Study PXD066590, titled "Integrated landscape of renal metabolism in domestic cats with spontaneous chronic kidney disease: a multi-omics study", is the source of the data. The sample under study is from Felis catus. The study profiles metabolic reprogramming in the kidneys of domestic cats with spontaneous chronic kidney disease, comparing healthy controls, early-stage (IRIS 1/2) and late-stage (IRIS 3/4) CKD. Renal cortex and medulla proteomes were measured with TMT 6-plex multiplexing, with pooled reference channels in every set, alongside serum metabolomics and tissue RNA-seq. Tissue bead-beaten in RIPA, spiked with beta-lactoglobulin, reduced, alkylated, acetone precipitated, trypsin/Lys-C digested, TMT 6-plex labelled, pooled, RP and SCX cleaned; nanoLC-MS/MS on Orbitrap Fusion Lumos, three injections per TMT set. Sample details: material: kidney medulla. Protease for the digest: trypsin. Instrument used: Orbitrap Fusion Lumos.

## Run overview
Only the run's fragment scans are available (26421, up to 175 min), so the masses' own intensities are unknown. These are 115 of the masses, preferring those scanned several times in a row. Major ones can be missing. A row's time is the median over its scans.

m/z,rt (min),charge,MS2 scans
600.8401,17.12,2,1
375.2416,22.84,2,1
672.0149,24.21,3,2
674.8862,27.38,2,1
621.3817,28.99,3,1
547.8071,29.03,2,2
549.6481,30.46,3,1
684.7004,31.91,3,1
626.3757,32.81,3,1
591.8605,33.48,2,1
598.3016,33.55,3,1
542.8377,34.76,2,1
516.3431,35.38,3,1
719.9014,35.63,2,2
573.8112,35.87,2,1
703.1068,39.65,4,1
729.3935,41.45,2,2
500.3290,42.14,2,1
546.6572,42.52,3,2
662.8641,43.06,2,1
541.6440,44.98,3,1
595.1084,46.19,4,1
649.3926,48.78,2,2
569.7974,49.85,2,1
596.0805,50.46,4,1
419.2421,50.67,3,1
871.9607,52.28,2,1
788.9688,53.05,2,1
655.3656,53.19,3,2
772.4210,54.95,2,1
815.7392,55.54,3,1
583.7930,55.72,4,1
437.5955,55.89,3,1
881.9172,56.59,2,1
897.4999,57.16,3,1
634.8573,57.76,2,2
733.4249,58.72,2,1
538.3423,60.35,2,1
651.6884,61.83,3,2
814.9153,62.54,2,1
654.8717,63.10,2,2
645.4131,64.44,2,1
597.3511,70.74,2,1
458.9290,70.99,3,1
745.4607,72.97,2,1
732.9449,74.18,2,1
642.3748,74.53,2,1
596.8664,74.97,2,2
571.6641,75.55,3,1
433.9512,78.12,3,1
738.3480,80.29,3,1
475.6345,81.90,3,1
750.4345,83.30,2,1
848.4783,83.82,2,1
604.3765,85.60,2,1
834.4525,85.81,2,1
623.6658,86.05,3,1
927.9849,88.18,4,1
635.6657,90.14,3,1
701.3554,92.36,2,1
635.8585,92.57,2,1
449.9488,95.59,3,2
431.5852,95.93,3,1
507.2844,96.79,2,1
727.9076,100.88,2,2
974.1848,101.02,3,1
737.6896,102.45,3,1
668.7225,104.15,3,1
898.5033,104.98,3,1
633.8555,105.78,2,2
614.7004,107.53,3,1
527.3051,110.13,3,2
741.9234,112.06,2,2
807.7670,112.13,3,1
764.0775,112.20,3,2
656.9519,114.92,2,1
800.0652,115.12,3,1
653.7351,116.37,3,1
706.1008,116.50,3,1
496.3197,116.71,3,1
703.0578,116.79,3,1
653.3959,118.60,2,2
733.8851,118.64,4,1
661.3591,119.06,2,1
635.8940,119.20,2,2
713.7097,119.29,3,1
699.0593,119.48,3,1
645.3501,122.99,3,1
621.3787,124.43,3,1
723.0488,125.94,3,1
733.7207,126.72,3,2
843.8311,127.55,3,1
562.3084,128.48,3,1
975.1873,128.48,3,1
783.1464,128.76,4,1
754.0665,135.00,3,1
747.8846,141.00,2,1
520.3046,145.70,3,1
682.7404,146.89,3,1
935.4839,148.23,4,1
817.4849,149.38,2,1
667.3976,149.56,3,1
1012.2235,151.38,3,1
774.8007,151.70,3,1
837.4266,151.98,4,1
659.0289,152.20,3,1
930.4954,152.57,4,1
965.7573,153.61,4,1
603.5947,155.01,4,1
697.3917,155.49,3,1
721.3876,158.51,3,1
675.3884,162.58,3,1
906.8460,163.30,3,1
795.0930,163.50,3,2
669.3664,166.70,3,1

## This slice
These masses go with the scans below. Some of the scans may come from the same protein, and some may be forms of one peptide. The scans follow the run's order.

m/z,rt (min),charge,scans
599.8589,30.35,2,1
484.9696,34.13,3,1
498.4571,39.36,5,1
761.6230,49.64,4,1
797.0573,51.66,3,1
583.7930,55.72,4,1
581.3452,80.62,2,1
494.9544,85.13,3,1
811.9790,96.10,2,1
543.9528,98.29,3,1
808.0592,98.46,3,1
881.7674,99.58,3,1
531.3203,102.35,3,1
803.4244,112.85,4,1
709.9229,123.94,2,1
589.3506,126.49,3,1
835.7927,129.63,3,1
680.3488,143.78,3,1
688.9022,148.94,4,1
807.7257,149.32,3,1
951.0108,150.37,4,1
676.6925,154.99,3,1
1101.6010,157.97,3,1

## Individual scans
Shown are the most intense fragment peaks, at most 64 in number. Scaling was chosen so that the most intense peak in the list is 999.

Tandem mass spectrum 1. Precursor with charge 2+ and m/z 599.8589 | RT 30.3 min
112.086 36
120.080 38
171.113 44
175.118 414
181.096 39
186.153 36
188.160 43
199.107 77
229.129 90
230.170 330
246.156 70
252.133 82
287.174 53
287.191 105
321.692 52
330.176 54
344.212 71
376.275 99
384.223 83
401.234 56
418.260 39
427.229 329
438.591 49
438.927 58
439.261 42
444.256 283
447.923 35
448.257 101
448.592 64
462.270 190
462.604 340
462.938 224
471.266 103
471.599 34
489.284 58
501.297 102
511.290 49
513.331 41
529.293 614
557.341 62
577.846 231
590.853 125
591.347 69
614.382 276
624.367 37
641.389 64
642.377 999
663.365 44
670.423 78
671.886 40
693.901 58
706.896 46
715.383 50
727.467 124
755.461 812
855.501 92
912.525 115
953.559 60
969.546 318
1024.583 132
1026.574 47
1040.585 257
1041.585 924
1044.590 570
Candidates, best first:
1. [TMT6plex]-GGGQIIPTAR | firm
Explained peaks:
- imm. R-NH3, 112.086
- int(PT-CO), 171.113
- y1, 175.118
- int(PT-H2O), 181.096
- int(PT), 199.107
- y2-NH3, 229.129
- tag ion, 230.170
- y2, 246.156
- b1, 287.191
- y3-NH3, 330.176
- b2, 344.212
- b3, 401.234
- y4-NH3, 427.229
- y4, 444.256
- y9-NH3++, 448.257
- a4, 501.297
- b4, 529.293
- y5, 557.341
- precursor-H2O++, 590.853
- precursor-NH3++, 591.347
- a5, 614.382
- b5-H2O, 624.367
- b5, 642.377
- y6, 670.423
- a6, 727.467
- b6, 755.461
- y8, 855.501
- y9, 912.525
- b8, 953.559

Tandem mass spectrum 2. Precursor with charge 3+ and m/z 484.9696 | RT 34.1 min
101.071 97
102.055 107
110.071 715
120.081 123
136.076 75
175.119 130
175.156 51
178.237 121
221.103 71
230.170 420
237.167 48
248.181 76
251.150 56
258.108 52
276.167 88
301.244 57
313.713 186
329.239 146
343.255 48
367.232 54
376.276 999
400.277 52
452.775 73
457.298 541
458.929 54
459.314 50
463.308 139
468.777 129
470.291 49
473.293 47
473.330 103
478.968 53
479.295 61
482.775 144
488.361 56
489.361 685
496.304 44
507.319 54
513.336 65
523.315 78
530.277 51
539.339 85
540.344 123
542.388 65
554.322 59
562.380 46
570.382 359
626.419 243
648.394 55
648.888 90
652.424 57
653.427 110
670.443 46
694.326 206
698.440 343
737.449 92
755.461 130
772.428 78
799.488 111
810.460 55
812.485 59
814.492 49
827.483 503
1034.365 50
Candidates, best first:
1. [TMT6plex]-VQLQEHLK[TMT6plex] | firm
Explained peaks:
- imm. Q, 101.071
- imm. E, 102.055
- imm. H, 110.071
- tag ion, 230.170
- int(HL), 251.150
- int(QE), 258.108
- a1, 301.244
- y3++, 313.713
- b1, 329.239
- y1, 376.276
- b2, 457.298
- precursor-H2O+++, 478.968
- precursor-NH3+++, 479.295
- b6++, 482.775
- y2, 489.361
- a3, 542.388
- y7-NH3++, 554.322
- b3, 570.382
- y3, 626.419
- a4, 670.443
- b4, 698.440
- y4-H2O, 737.449
- y4, 755.461
- a5, 799.488
- b5-NH3, 810.460
- b5, 827.483

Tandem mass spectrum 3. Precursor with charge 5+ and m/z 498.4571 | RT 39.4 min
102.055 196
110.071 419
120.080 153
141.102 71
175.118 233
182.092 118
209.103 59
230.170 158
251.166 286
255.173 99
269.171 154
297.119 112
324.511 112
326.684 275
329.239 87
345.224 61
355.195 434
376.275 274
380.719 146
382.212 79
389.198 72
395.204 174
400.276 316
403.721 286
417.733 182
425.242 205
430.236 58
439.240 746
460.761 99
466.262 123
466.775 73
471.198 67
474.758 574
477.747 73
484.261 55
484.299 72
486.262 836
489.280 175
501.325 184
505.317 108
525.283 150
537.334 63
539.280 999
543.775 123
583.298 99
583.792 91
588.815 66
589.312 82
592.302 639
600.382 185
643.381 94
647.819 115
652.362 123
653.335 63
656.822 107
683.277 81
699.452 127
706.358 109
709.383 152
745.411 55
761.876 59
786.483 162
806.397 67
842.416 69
Candidates, best first:
1. [TMT6plex]-VAHDGPAAEVEPDHAFDGLRR | firm
Explained peaks:
- imm. E, 102.055
- imm. H, 110.071
- imm. F, 120.080
- y1, 175.118
- int(AH), 209.103
- tag ion, 230.170
- y4++, 251.166
- b3++, 269.171
- y8+++, 324.511
- b4++, 326.684
- b1, 329.239
- b5++, 355.195
- y6++, 382.212
- y10+++, 395.204
- b2, 400.276
- b6++, 403.721
- y7++, 417.733
- b7-H2O++, 430.236
- b7++, 439.240
- int(DHAF), 471.198
- b8++, 474.758
- y8-NH3++, 477.747
- y4-NH3, 484.299
- y8++, 486.262
- y4, 501.325
- b3, 537.334
- b9++, 539.280
- y9++, 543.775
- y10-H2O++, 583.298
- y10-NH3++, 583.792
- b10++, 588.815
- b10++ M+1, 589.312
- y10++, 592.302
- y11-H2O++, 647.819
- b4, 652.362
- b11++, 653.335
- y11++, 656.822
- int(PDHAFD), 683.277
- y12++, 706.358
- b5, 709.383
- y6-H2O, 745.411
- y13-H2O++, 761.876
- y14++, 806.397

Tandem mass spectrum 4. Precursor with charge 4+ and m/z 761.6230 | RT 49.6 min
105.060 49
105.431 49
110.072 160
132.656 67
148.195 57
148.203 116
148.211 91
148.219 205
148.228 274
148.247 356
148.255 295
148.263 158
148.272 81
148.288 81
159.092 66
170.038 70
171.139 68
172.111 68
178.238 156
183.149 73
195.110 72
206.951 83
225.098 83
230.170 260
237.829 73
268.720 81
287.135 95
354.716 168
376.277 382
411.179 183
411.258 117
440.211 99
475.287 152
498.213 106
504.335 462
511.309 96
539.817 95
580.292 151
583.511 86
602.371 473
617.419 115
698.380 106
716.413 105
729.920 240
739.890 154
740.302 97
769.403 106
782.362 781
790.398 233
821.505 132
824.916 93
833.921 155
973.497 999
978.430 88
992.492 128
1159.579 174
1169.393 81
Candidates, best first:
1. C[Carbamidomethyl]LHSVGQPLTGQGEPVSHWPC[Carbamidomethyl]NPEK[TMT6plex] | good
Explained peaks:
- imm. H, 110.072
- imm. W, 159.092
- int(HS), 225.098
- tag ion, 230.170
- int(TGQ), 287.135
- y1, 376.277
- b3, 411.179
- b8++, 440.211
- b4, 498.213
- y7++, 580.292
- y3, 602.371
- y4, 716.413
- b7, 782.362
- y11++, 790.398
- y6, 973.497
- b9, 992.492
- y7, 1159.579

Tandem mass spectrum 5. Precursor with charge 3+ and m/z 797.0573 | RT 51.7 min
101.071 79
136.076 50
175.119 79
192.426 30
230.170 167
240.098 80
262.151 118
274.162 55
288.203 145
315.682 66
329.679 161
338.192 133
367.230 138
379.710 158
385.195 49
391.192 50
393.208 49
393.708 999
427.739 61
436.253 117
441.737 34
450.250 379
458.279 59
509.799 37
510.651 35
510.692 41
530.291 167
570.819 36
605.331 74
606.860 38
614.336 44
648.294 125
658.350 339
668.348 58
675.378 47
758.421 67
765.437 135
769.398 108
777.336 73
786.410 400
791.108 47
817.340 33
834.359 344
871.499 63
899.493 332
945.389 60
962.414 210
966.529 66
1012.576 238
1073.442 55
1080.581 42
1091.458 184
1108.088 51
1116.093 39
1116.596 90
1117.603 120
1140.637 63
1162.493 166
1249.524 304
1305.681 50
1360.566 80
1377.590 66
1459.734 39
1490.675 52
Candidates, best first:
1. [TMT6plex]-HYQQLLQSAEQGEQEESR | firm
Explained peaks:
- imm. Q, 101.071
- imm. Y, 136.076
- y1, 175.119
- tag ion, 230.170
- y2, 262.151
- b3++, 329.679
- b1, 367.230
- b4-NH3++, 385.195
- y3, 391.192
- b4++, 393.708
- b5-NH3++, 441.737
- b5++, 450.250
- b2, 530.291
- b7++, 570.819
- b8-H2O++, 605.331
- b8++, 614.336
- y5, 648.294
- b3, 658.350
- y6, 777.336
- b4, 786.410
- y7-NH3, 817.340
- y7, 834.359
- a5, 871.499
- b5, 899.493
- y8-NH3, 945.389
- y8, 962.414
- b6, 1012.576
- y9-H2O, 1073.442
- y9, 1091.458
- b7, 1140.637
- y10, 1162.493
- y11, 1249.524
- y12-NH3, 1360.566
- y12, 1377.590
- y13, 1490.675

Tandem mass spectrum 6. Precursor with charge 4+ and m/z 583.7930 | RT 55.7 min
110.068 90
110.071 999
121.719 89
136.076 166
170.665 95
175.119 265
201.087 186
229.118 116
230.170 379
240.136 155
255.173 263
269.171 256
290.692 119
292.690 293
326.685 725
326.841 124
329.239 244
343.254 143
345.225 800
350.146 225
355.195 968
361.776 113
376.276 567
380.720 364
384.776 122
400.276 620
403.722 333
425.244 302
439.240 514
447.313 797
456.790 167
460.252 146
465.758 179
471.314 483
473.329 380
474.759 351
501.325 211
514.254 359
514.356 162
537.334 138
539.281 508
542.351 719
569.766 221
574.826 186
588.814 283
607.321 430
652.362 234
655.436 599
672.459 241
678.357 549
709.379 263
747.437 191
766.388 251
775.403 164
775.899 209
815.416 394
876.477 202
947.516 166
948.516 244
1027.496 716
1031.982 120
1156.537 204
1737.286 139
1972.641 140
Relative to scan 3, this peptide measures about 156.11 Da lighter. Shared peaks include scan 3's b5, b5++, b6++, b7++, b8++, b9++, b10++ and y1. Shifted by that mass, divided by the ion's charge: that scan's y4 to 345.225 (y3 here), y10++ to 514.254 (y9++ here).
Candidates, best first:
1. [TMT6plex]-VAHDGPAAEVEPDHAFDGLR | firm
Explained peaks:
- imm. H, 110.071
- y1, 175.119
- int(AE), 201.087
- int(EV), 229.118
- tag ion, 230.170
- int(PAA), 240.136
- b3++, 269.171
- b4++, 326.685
- b1, 329.239
- y3, 345.225
- int(PDH), 350.146
- b5++, 355.195
- b2, 400.276
- b6++, 403.722
- b7++, 439.240
- y4, 460.252
- b8-H2O++, 465.758
- b8++, 474.759
- y9++, 514.254
- b3, 537.334
- b9++, 539.281
- y10-H2O++, 569.766
- b10++, 588.814
- y5, 607.321
- b4, 652.362
- y6, 678.357
- b5, 709.379
- y7, 815.416
- b8, 948.516
- y9, 1027.496
- y10, 1156.537

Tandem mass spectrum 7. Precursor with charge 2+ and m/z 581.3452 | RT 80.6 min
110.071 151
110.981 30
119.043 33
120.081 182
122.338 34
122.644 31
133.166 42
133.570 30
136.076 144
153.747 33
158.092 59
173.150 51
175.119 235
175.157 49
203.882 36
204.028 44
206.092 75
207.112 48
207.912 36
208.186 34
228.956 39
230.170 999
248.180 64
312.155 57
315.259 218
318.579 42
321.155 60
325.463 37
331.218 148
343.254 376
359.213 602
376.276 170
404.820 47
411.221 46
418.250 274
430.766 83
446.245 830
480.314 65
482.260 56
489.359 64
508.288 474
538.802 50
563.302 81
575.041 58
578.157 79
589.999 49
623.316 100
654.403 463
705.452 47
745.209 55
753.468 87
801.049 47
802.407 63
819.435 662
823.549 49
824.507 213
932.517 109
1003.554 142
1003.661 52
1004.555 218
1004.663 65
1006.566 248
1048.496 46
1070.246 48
Candidates, best first:
1. [TMT6plex]-LPVDVAYR | firm
Explained peaks:
- imm. Y, 136.076
- y1-NH3, 158.092
- y1, 175.119
- tag ion, 230.170
- int(PVD), 312.155
- a1, 315.259
- y2-NH3, 321.155
- b1, 343.254
- int(PVDV), 411.221
- int(PVDVA), 482.260
- y4, 508.288
- y5, 623.316
- b4, 654.403
- b5, 753.468
- y7-NH3, 802.407
- y7, 819.435
- b6, 824.507

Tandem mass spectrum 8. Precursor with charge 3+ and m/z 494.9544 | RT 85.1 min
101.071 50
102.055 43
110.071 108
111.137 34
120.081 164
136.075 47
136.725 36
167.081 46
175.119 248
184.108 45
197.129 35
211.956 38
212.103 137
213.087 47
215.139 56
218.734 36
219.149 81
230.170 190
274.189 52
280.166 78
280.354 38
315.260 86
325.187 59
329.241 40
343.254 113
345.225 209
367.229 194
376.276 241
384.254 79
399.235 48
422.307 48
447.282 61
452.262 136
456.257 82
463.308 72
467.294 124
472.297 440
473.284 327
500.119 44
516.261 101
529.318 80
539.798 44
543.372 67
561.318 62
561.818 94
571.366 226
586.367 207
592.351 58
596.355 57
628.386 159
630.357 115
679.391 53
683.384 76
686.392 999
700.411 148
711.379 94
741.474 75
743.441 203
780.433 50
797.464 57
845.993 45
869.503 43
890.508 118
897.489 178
Candidates, best first:
1. [TMT6plex]-LEVDPNIQAVR | firm
Explained peaks:
- imm. Q, 101.071
- imm. E, 102.055
- y1, 175.119
- int(PN-CO), 184.108
- int(PN), 212.103
- int(DP), 213.087
- tag ion, 230.170
- y2, 274.189
- a1, 315.260
- int(PNI), 325.187
- b1, 343.254
- y3, 345.225
- y7++, 399.235
- y4-NH3, 456.257
- b2, 472.297
- y4, 473.284
- a3, 543.372
- b3, 571.366
- y5, 586.367
- y6-NH3, 683.384
- b4, 686.392
- y6, 700.411
- y7-NH3, 780.433
- y7, 797.464
- b6, 897.489

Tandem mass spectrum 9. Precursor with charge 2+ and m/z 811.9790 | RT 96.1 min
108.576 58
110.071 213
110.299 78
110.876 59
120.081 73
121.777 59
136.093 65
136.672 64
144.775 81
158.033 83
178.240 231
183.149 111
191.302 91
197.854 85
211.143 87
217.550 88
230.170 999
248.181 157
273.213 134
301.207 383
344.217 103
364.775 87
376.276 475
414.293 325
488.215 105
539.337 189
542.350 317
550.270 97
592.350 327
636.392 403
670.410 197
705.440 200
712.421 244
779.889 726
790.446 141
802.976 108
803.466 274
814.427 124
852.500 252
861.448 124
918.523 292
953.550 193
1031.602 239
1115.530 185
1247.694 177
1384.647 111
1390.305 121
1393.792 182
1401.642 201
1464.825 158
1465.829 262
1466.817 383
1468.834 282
Candidates, best first:
1. [TMT6plex]-ALQQTFLSEK[TMT6plex] | firm
Explained peaks:
- imm. F, 120.081
- tag ion, 230.170
- a1, 273.213
- b1, 301.207
- y1, 376.276
- b2, 414.293
- b3, 542.350
- y3, 592.350
- b4, 670.410
- y4, 705.440
- precursor-H2O++, 802.976
- precursor-NH3++, 803.466
- y5, 852.500
- b6, 918.523
- y6, 953.550
- b7, 1031.602
- b9, 1247.694

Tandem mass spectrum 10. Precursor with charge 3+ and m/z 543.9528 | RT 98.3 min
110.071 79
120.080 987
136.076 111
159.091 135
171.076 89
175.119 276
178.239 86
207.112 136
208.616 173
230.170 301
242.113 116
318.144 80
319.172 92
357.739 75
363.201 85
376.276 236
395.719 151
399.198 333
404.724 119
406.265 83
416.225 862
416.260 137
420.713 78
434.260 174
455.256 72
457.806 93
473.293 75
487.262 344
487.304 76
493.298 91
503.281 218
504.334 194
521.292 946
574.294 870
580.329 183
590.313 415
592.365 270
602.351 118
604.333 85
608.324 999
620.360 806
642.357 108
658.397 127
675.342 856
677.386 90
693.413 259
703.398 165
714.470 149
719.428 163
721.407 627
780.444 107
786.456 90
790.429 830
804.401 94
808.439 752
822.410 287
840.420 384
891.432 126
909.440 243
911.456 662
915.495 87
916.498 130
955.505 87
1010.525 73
Candidates, best first:
1. [TMT6plex]-GFSSLSFTSAPGSR | firm
Explained peaks:
- imm. F, 120.080
- y1, 175.119
- y4++, 208.616
- tag ion, 230.170
- int(PGS), 242.113
- y3, 319.172
- y4-NH3, 399.198
- a2, 406.265
- y4, 416.225
- b2, 434.260
- y5, 487.262
- a3, 493.298
- b3-H2O, 503.281
- b3, 521.292
- y6, 574.294
- a4, 580.329
- b4-H2O, 590.313
- b4, 608.324
- y7, 675.342
- a5, 693.413
- b5-H2O, 703.398
- b5, 721.407
- a6, 780.444
- b6-H2O, 790.429
- y8-H2O, 804.401
- b6, 808.439
- y8, 822.410
- y9-H2O, 891.432
- y9, 909.440
- b7, 955.505

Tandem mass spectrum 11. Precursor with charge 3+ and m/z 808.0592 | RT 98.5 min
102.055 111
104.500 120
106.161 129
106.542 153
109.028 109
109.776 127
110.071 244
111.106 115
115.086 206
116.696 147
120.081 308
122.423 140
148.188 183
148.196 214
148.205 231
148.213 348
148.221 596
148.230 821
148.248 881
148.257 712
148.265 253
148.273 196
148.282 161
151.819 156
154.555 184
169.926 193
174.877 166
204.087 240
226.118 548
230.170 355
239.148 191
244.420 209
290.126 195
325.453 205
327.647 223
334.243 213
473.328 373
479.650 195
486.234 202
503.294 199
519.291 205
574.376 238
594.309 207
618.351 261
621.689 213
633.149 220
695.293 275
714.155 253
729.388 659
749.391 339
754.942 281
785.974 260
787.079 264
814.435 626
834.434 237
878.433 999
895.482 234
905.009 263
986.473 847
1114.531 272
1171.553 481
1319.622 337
Candidates, best first:
1. [TMT6plex]-M[Oxidation]IQMEPQFGGAPC[Carbamidomethyl]PETVQR at M+1 | good
Explained peaks:
- imm. E, 102.055
- imm. F, 120.081
- int(GAP), 226.118
- tag ion, 230.170
- y4, 503.294
- b3, 618.351
- y6, 729.388
- b4, 749.391
- b5-CH4SO, 814.435
- b5, 878.433
- y8, 986.473
- y10, 1114.531
- y11, 1171.553

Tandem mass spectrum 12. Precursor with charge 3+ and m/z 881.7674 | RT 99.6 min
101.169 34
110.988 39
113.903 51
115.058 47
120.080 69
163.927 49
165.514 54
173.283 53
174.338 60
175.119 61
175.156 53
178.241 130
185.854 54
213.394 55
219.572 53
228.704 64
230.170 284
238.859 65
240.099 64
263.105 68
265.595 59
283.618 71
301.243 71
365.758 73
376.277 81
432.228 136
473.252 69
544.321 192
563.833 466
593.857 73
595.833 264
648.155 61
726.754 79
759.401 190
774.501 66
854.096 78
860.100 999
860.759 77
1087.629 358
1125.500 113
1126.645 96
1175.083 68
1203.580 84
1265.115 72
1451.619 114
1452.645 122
Candidates, best first: not identified

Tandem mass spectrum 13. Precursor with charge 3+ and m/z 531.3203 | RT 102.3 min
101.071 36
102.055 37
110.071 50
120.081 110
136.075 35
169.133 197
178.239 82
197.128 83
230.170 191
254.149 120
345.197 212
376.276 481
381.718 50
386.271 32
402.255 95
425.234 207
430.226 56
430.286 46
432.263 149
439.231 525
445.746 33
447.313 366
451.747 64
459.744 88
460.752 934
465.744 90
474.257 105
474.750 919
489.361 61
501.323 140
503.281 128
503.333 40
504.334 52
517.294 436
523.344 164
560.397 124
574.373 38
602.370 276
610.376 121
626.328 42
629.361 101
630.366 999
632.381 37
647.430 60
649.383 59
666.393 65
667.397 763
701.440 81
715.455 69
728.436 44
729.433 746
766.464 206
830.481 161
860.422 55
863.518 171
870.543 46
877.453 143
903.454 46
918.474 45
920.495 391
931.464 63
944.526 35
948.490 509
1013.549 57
Candidates, best first:
1. [TMT6plex]-TAVEVPVGSFK[TMT6plex] | firm
Explained peaks:
- imm. E, 102.055
- imm. F, 120.081
- tag ion, 230.170
- int(PVG), 254.149
- y1, 376.276
- b2, 402.255
- y6++, 432.263
- b3, 501.323
- y2, 523.344
- a4, 602.370
- y3, 610.376
- b4, 630.366
- y4-H2O, 649.383
- y4, 667.397
- a5, 701.440
- b5, 729.433
- y5, 766.464
- y6, 863.518

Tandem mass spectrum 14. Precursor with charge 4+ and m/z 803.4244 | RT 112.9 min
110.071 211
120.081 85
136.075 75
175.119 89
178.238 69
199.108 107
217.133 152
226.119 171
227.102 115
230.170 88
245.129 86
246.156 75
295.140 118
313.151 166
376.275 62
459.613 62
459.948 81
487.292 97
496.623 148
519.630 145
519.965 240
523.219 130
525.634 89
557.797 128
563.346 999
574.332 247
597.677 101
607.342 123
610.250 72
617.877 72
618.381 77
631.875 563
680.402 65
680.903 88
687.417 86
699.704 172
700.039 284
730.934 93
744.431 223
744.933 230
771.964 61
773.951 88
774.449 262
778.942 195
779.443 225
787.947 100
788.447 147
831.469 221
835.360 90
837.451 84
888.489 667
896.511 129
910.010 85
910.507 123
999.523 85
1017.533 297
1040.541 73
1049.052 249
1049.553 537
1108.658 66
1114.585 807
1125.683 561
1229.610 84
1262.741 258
Candidates, best first:
1. [TMT6plex]-IRPLTSLDHPQSPFYDPEGGSITQVAR | firm
Explained peaks:
- imm. H, 110.071
- imm. F, 120.081
- imm. Y, 136.075
- y1, 175.119
- int(PE-CO), 199.108
- int(PF-CO), 217.133
- int(PQ), 226.119
- int(PE), 227.102
- tag ion, 230.170
- int(PF), 245.129
- y2, 246.156
- int(PQS-H2O), 295.140
- int(PQS), 313.151
- b11+++, 496.623
- int(PFYD), 523.219
- b12+++, 525.634
- y11++, 557.797
- b8++, 563.346
- y5, 574.332
- b9++, 631.875
- b10++, 680.402
- b10++ M+1, 680.903
- y6, 687.417
- b16+++, 699.704
- b16+++ M+1, 700.039
- b11++, 744.431
- b11++ M+1, 744.933
- y7, 774.449
- b12-H2O++, 778.942
- b12-H2O++ M+1, 779.443
- b12++, 787.947
- b12++ M+1, 788.447
- y8, 831.469
- y9, 888.489
- b14++, 910.010
- b14++ M+1, 910.507
- y10-H2O, 999.523
- y10, 1017.533
- b16-NH3++, 1040.541
- b16++, 1049.052
- b16++ M+1, 1049.553
- b8-NH3, 1108.658
- y11, 1114.585
- b8, 1125.683
- y12, 1229.610
- b9, 1262.741

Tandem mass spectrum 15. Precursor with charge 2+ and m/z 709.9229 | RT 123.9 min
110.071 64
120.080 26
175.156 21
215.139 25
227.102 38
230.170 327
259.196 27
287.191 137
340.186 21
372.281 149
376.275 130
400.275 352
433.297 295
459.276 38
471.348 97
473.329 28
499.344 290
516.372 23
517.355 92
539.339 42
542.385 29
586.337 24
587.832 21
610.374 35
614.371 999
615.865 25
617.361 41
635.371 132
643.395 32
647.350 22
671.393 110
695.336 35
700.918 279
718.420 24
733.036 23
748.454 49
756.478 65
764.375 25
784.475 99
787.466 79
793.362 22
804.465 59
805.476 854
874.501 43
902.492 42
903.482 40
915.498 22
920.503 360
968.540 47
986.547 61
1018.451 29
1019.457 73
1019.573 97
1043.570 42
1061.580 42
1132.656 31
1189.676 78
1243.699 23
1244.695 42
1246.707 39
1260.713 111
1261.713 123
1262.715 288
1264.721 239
Candidates, best first: unassigned

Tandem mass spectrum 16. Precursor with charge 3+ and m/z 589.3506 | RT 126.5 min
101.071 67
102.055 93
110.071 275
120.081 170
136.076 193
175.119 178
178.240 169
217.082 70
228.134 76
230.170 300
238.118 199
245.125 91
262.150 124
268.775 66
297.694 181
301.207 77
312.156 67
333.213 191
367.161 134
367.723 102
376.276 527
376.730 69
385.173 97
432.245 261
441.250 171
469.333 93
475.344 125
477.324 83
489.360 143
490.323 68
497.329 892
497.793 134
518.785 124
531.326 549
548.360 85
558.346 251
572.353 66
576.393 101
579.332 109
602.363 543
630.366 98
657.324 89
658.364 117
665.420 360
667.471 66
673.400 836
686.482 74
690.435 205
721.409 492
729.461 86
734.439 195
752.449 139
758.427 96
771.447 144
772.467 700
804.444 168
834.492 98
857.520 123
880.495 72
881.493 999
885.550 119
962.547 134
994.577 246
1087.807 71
Candidates, best first:
1. [TMT6plex]-APVPASELVAAGVLSR | firm
Explained peaks:
- imm. E, 102.055
- y1, 175.119
- int(SE), 217.082
- int(AGV), 228.134
- tag ion, 230.170
- y2-NH3, 245.125
- y2, 262.150
- b1, 301.207
- int(PASE), 385.173
- a3, 469.333
- b3, 497.329
- y5, 531.326
- y6, 602.363
- b5, 665.420
- y7, 673.400
- b6-H2O, 734.439
- b6, 752.449
- y8, 772.467
- b7, 881.493
- y9, 885.550
- b8, 994.577

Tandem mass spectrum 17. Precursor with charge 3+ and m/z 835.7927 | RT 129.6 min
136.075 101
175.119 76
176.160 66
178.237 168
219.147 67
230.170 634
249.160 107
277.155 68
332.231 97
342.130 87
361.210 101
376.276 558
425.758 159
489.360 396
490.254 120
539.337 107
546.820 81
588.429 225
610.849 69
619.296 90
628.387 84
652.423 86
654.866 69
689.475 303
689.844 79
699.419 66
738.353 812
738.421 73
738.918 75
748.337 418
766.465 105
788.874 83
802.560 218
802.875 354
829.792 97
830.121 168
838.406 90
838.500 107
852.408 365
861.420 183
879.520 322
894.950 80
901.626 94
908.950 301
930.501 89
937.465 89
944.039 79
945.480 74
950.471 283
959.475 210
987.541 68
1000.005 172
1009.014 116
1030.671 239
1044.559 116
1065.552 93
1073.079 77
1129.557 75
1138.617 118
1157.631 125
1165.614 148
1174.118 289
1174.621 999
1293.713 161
Candidates, best first:
1. [TMT6plex]-MEEEIRQQSDEVLTVIK[TMT6plex] | firm
Explained peaks:
- tag ion, 230.170
- b1, 361.210
- y1, 376.276
- y2, 489.360
- b2, 490.254
- y3, 588.429
- b3, 619.296
- y4, 689.475
- b10++, 738.353
- b4, 748.337
- y5, 802.560
- b11++, 802.875
- precursor-H2O+++, 829.792
- precursor-NH3+++, 830.121
- b12++, 852.408
- b5, 861.420
- y13++, 879.520
- y6, 901.626
- b13++, 908.950
- y14++, 944.039
- b14-H2O++, 950.471
- b14++, 959.475
- b15-H2O++, 1000.005
- b15++, 1009.014
- y7, 1030.671
- b16++, 1065.552
- y16++, 1073.079

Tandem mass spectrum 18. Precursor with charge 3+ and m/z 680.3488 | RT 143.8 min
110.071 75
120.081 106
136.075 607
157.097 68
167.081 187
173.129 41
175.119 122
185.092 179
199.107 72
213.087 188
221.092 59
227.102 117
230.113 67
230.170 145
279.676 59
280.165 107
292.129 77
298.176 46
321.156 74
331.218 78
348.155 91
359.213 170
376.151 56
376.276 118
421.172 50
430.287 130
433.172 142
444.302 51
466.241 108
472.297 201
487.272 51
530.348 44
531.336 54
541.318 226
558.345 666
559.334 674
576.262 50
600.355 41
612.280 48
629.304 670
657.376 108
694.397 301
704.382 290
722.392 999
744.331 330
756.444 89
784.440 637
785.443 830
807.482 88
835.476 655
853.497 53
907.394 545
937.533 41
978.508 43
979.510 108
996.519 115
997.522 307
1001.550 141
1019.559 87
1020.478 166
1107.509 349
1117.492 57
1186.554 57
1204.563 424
Candidates, best first:
1. [TMT6plex]-ELSYLPSLYDYGAYR | firm
Explained peaks:
- imm. Y, 136.075
- int(PS-CO), 157.097
- int(PS-H2O), 167.081
- y1, 175.119
- int(PS), 185.092
- int(YG), 221.092
- tag ion, 230.170
- int(LPS-H2O), 280.165
- int(YGA), 292.129
- int(LPS), 298.176
- y2-NH3, 321.156
- a1, 331.218
- b1, 359.213
- a2, 444.302
- y4, 466.241
- b2, 472.297
- a3, 531.336
- b3-H2O, 541.318
- b3, 559.334
- int(PSLYD), 576.262
- y5-NH3, 612.280
- y5, 629.304
- a4, 694.397
- b4-H2O, 704.382
- b4, 722.392
- y6, 744.331
- a5, 807.482
- b5, 835.476
- y7, 907.394
- b7-H2O, 1001.550
- b7, 1019.559
- y8, 1020.478
- y9, 1107.509
- y10-H2O, 1186.554
- y10, 1204.563

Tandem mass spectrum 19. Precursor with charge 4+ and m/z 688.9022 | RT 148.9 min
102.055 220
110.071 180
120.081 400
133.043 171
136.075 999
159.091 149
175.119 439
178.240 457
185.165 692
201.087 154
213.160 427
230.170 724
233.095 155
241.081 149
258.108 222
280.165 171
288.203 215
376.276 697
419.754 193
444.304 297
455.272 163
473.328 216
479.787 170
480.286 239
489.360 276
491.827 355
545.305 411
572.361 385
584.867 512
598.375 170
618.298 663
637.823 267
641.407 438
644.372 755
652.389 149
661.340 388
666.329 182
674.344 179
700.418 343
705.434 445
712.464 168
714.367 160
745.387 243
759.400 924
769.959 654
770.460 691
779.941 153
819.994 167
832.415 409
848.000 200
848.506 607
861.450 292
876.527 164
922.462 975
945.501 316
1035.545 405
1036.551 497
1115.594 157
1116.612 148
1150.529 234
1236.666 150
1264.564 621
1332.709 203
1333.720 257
Candidates, best first:
1. [TMT6plex]-K[TMT6plex]VPAQWLQEVGILSAEELQR | firm
Explained peaks:
- imm. E, 102.055
- imm. W, 159.091
- y1, 175.119
- tag ion, 230.170
- b5++, 491.827
- y4, 545.305
- b6++, 584.867
- b7++, 641.407
- y5, 674.344
- b8++, 705.434
- y6, 745.387
- b9++, 769.959
- b9++ M+1, 770.460
- y7, 832.415
- b11++, 848.000
- y8, 945.501
- y10, 1115.594

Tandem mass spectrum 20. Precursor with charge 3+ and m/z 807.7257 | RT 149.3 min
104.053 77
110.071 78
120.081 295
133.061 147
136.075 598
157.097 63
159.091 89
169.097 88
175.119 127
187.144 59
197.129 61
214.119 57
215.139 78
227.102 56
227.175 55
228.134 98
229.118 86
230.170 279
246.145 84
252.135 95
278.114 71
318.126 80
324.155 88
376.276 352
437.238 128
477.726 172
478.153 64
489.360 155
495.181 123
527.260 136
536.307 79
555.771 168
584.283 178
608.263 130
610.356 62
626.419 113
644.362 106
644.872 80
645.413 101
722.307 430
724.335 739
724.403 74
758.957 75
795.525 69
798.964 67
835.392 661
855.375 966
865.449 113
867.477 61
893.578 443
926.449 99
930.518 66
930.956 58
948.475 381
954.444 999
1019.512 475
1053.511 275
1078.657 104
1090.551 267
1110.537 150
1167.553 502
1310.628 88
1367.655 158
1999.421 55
Candidates, best first:
1. [TMT6plex]-YESDMVVGGYAALINLC[Carbamidomethyl]C[Carbamidomethyl]R at M+1 | firm
Explained peaks:
- imm. M, 104.053
- imm. Y, 136.075
- int(VG), 157.097
- y1, 175.119
- int(VGG), 214.119
- int(LI), 227.175
- int(IN), 228.134
- tag ion, 230.170
- int(GGY), 278.114
- y2-NH3, 318.126
- y3-NH3, 478.153
- y3, 495.181
- y4, 608.263
- y5, 722.307
- b4, 724.335
- y6, 835.392
- b5, 855.375
- a6, 926.449
- y7, 948.475
- b6, 954.444
- y8, 1019.512
- b7, 1053.511
- y9, 1090.551
- b8, 1110.537
- b9, 1167.553
- y11, 1310.628
- y12, 1367.655

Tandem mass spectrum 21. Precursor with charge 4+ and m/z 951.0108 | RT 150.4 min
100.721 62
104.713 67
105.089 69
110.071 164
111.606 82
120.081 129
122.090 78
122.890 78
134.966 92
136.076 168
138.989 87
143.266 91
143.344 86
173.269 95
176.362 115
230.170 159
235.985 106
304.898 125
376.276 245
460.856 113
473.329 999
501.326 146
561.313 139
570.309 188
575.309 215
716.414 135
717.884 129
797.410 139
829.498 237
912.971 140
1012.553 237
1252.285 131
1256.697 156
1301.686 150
Candidates, best first:
1. [TMT6plex]-GLTPEVADHIGDYVQQHGGVSLVEQLLQDPK[TMT6plex] | good
Explained peaks:
- imm. H, 110.071
- imm. Y, 136.076
- tag ion, 230.170
- y1, 376.276
- y2, 473.329
- b3, 501.326
- b9++, 575.309
- y4, 716.414
- b21+++, 797.410
- y5, 829.498
- b15++, 912.971
- b8, 1012.553
- b23++, 1301.686

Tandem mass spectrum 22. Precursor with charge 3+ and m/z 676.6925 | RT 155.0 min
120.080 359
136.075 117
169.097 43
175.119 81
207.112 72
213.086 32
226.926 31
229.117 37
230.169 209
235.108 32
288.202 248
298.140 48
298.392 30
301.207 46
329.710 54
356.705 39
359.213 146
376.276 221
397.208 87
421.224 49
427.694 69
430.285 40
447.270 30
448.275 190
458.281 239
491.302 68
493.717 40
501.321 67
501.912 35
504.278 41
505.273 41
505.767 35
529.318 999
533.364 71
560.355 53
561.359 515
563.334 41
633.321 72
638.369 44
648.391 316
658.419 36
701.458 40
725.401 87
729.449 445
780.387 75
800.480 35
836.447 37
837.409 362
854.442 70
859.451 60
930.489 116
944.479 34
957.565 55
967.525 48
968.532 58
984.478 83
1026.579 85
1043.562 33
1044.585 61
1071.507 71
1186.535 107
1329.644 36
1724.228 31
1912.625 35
Candidates, best first:
1. [TMT6plex]-AFIPAIDSFGFETDLR | firm
Explained peaks:
- imm. F, 120.080
- int(PA), 169.097
- y1, 175.119
- int(SF-CO), 207.112
- int(ID), 229.117
- tag ion, 230.169
- int(SF), 235.108
- y2, 288.202
- b1, 301.207
- int(PAID), 397.208
- b2, 448.275
- y4, 504.278
- a3, 533.364
- b3, 561.359
- y5, 633.321
- b4, 658.419
- a5, 701.458
- b5, 729.449
- y6, 780.387
- y7, 837.409
- b7, 957.565
- y8, 984.478
- b8-H2O, 1026.579
- b8, 1044.585
- y9, 1071.507
- y10, 1186.535

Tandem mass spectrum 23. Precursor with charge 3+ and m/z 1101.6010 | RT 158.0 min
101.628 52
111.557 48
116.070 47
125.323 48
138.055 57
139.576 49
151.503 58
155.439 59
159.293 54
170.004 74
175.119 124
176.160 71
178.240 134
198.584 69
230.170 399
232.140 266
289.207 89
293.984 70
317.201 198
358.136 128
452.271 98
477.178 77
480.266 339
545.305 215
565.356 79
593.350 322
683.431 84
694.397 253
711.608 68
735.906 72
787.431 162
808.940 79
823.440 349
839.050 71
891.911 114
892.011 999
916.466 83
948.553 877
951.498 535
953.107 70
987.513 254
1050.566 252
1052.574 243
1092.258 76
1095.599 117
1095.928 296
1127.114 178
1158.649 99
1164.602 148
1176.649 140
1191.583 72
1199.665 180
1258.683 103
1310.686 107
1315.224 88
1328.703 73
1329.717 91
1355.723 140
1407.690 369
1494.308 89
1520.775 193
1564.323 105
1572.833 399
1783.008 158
Candidates, best first:
1. [TMT6plex]-SYLTEQVNQDLPK[TMT6plex]EVLAELEALEGR | firm
Explained peaks:
- y1, 175.119
- tag ion, 230.170
- y2, 232.140
- a1, 289.207
- b1, 317.201
- int(NQD), 358.136
- a2, 452.271
- b2, 480.266
- y5, 545.305
- a3, 565.356
- b3, 593.350
- int(DLPK[TMT6plex]), 683.431
- b4, 694.397
- y7, 787.431
- b5, 823.440
- y14++, 892.011
- y8, 916.466
- y15++, 948.553
- b6, 951.498
- y9, 987.513
- b7, 1050.566
- b14++, 1052.574
- precursor-H2O+++, 1095.599
- precursor-NH3+++, 1095.928
- y18++, 1127.114
- b16++, 1158.649
- b8, 1164.602
- y19++, 1176.649
- y11, 1199.665
- b18++, 1258.683
- y12-H2O, 1310.686
- b19++, 1315.224
- y12, 1328.703
- y12 M+1, 1329.717
- y22++, 1355.723
- b10, 1407.690
- b11, 1520.775
- y14, 1783.008

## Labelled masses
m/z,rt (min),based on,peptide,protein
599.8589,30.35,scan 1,[TMT6plex]-GGGQIIPTAR,EFTUD2
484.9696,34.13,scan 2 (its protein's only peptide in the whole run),[TMT6plex]-VQLQEHLK[TMT6plex],MTX3 (rests on one peptide)
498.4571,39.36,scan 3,[TMT6plex]-VAHDGPAAEVEPDHAFDGLRR,PYGM
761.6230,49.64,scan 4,C[Carbamidomethyl]LHSVGQPLTGQGEPVSHWPC[Carbamidomethyl]NPEK[TMT6plex],PCK2
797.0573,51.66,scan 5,[TMT6plex]-HYQQLLQSAEQGEQEESR,PYGM
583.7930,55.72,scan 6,[TMT6plex]-VAHDGPAAEVEPDHAFDGLR,PYGM
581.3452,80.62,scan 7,[TMT6plex]-LPVDVAYR,PYGM
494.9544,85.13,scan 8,[TMT6plex]-LEVDPNIQAVR,KRT8 (or a close relative)
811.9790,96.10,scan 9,[TMT6plex]-ALQQTFLSEK[TMT6plex],PYGM
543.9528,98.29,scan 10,[TMT6plex]-GFSSLSFTSAPGSR,KRT8 (or a close relative)
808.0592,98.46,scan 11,[TMT6plex]-M[Oxidation]IQMEPQFGGAPC[Carbamidomethyl]PETVQR at M+1,SPON1
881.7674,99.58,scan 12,unlabelled,-
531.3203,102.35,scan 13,[TMT6plex]-TAVEVPVGSFK[TMT6plex],PYGM
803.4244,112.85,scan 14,[TMT6plex]-IRPLTSLDHPQSPFYDPEGGSITQVAR,SPON1
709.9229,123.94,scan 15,unlabelled,-
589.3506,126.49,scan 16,[TMT6plex]-APVPASELVAAGVLSR,PYGM
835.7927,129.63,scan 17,[TMT6plex]-MEEEIRQQSDEVLTVIK[TMT6plex],SPON1
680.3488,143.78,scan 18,[TMT6plex]-ELSYLPSLYDYGAYR,Complement component C7 (A0ABI7YWA4)
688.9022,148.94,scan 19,[TMT6plex]-K[TMT6plex]VPAQWLQEVGILSAEELQR,PYGM
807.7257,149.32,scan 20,[TMT6plex]-YESDMVVGGYAALINLC[Carbamidomethyl]C[Carbamidomethyl]R at M+1,LRPPRC
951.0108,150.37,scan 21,[TMT6plex]-GLTPEVADHIGDYVQQHGGVSLVEQLLQDPK[TMT6plex],HARS1
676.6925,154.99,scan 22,[TMT6plex]-AFIPAIDSFGFETDLR,EFTUD2
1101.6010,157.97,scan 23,[TMT6plex]-SYLTEQVNQDLPK[TMT6plex]EVLAELEALEGR,PCK2

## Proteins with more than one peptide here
- Scans 1 and 22: 2 peptides of 116 kDa U5 small nuclear ribonucleoprotein component (EFTUD2, A0ABI7WSW4). These scans cover residues 813-822 and 882-897 of its 981 residues.
- Scans 3, 5, 6, 7, 9, 13, 16 and 19: 8 peptides of Plectin (PYGM, A0ABI7VTX6). These scans cover residues 1350-1367, 2876-2885, 3017-3057, 3623-3633, 3696-3711 and 3869-3876 of its 4933 residues.
- Scans 4 and 23: 2 peptides of phosphoenolpyruvate carboxykinase (GTP) (PCK2, A0ABI7ZXR9). These scans cover residues 210-234 and 612-636 of its 640 residues.
- Scans 8 and 10: 2 peptides of Keratin, type II cytoskeletal 8 (KRT8, A0ABI8AMH6). These scans cover residues 58-71 and 123-133 of its 528 residues.
- Scans 11, 14 and 17: 3 peptides of Spondin-1 (SPON1, A0ABI7XIF1). These scans cover residues 268-284, 376-402 and 694-712 of its 807 residues.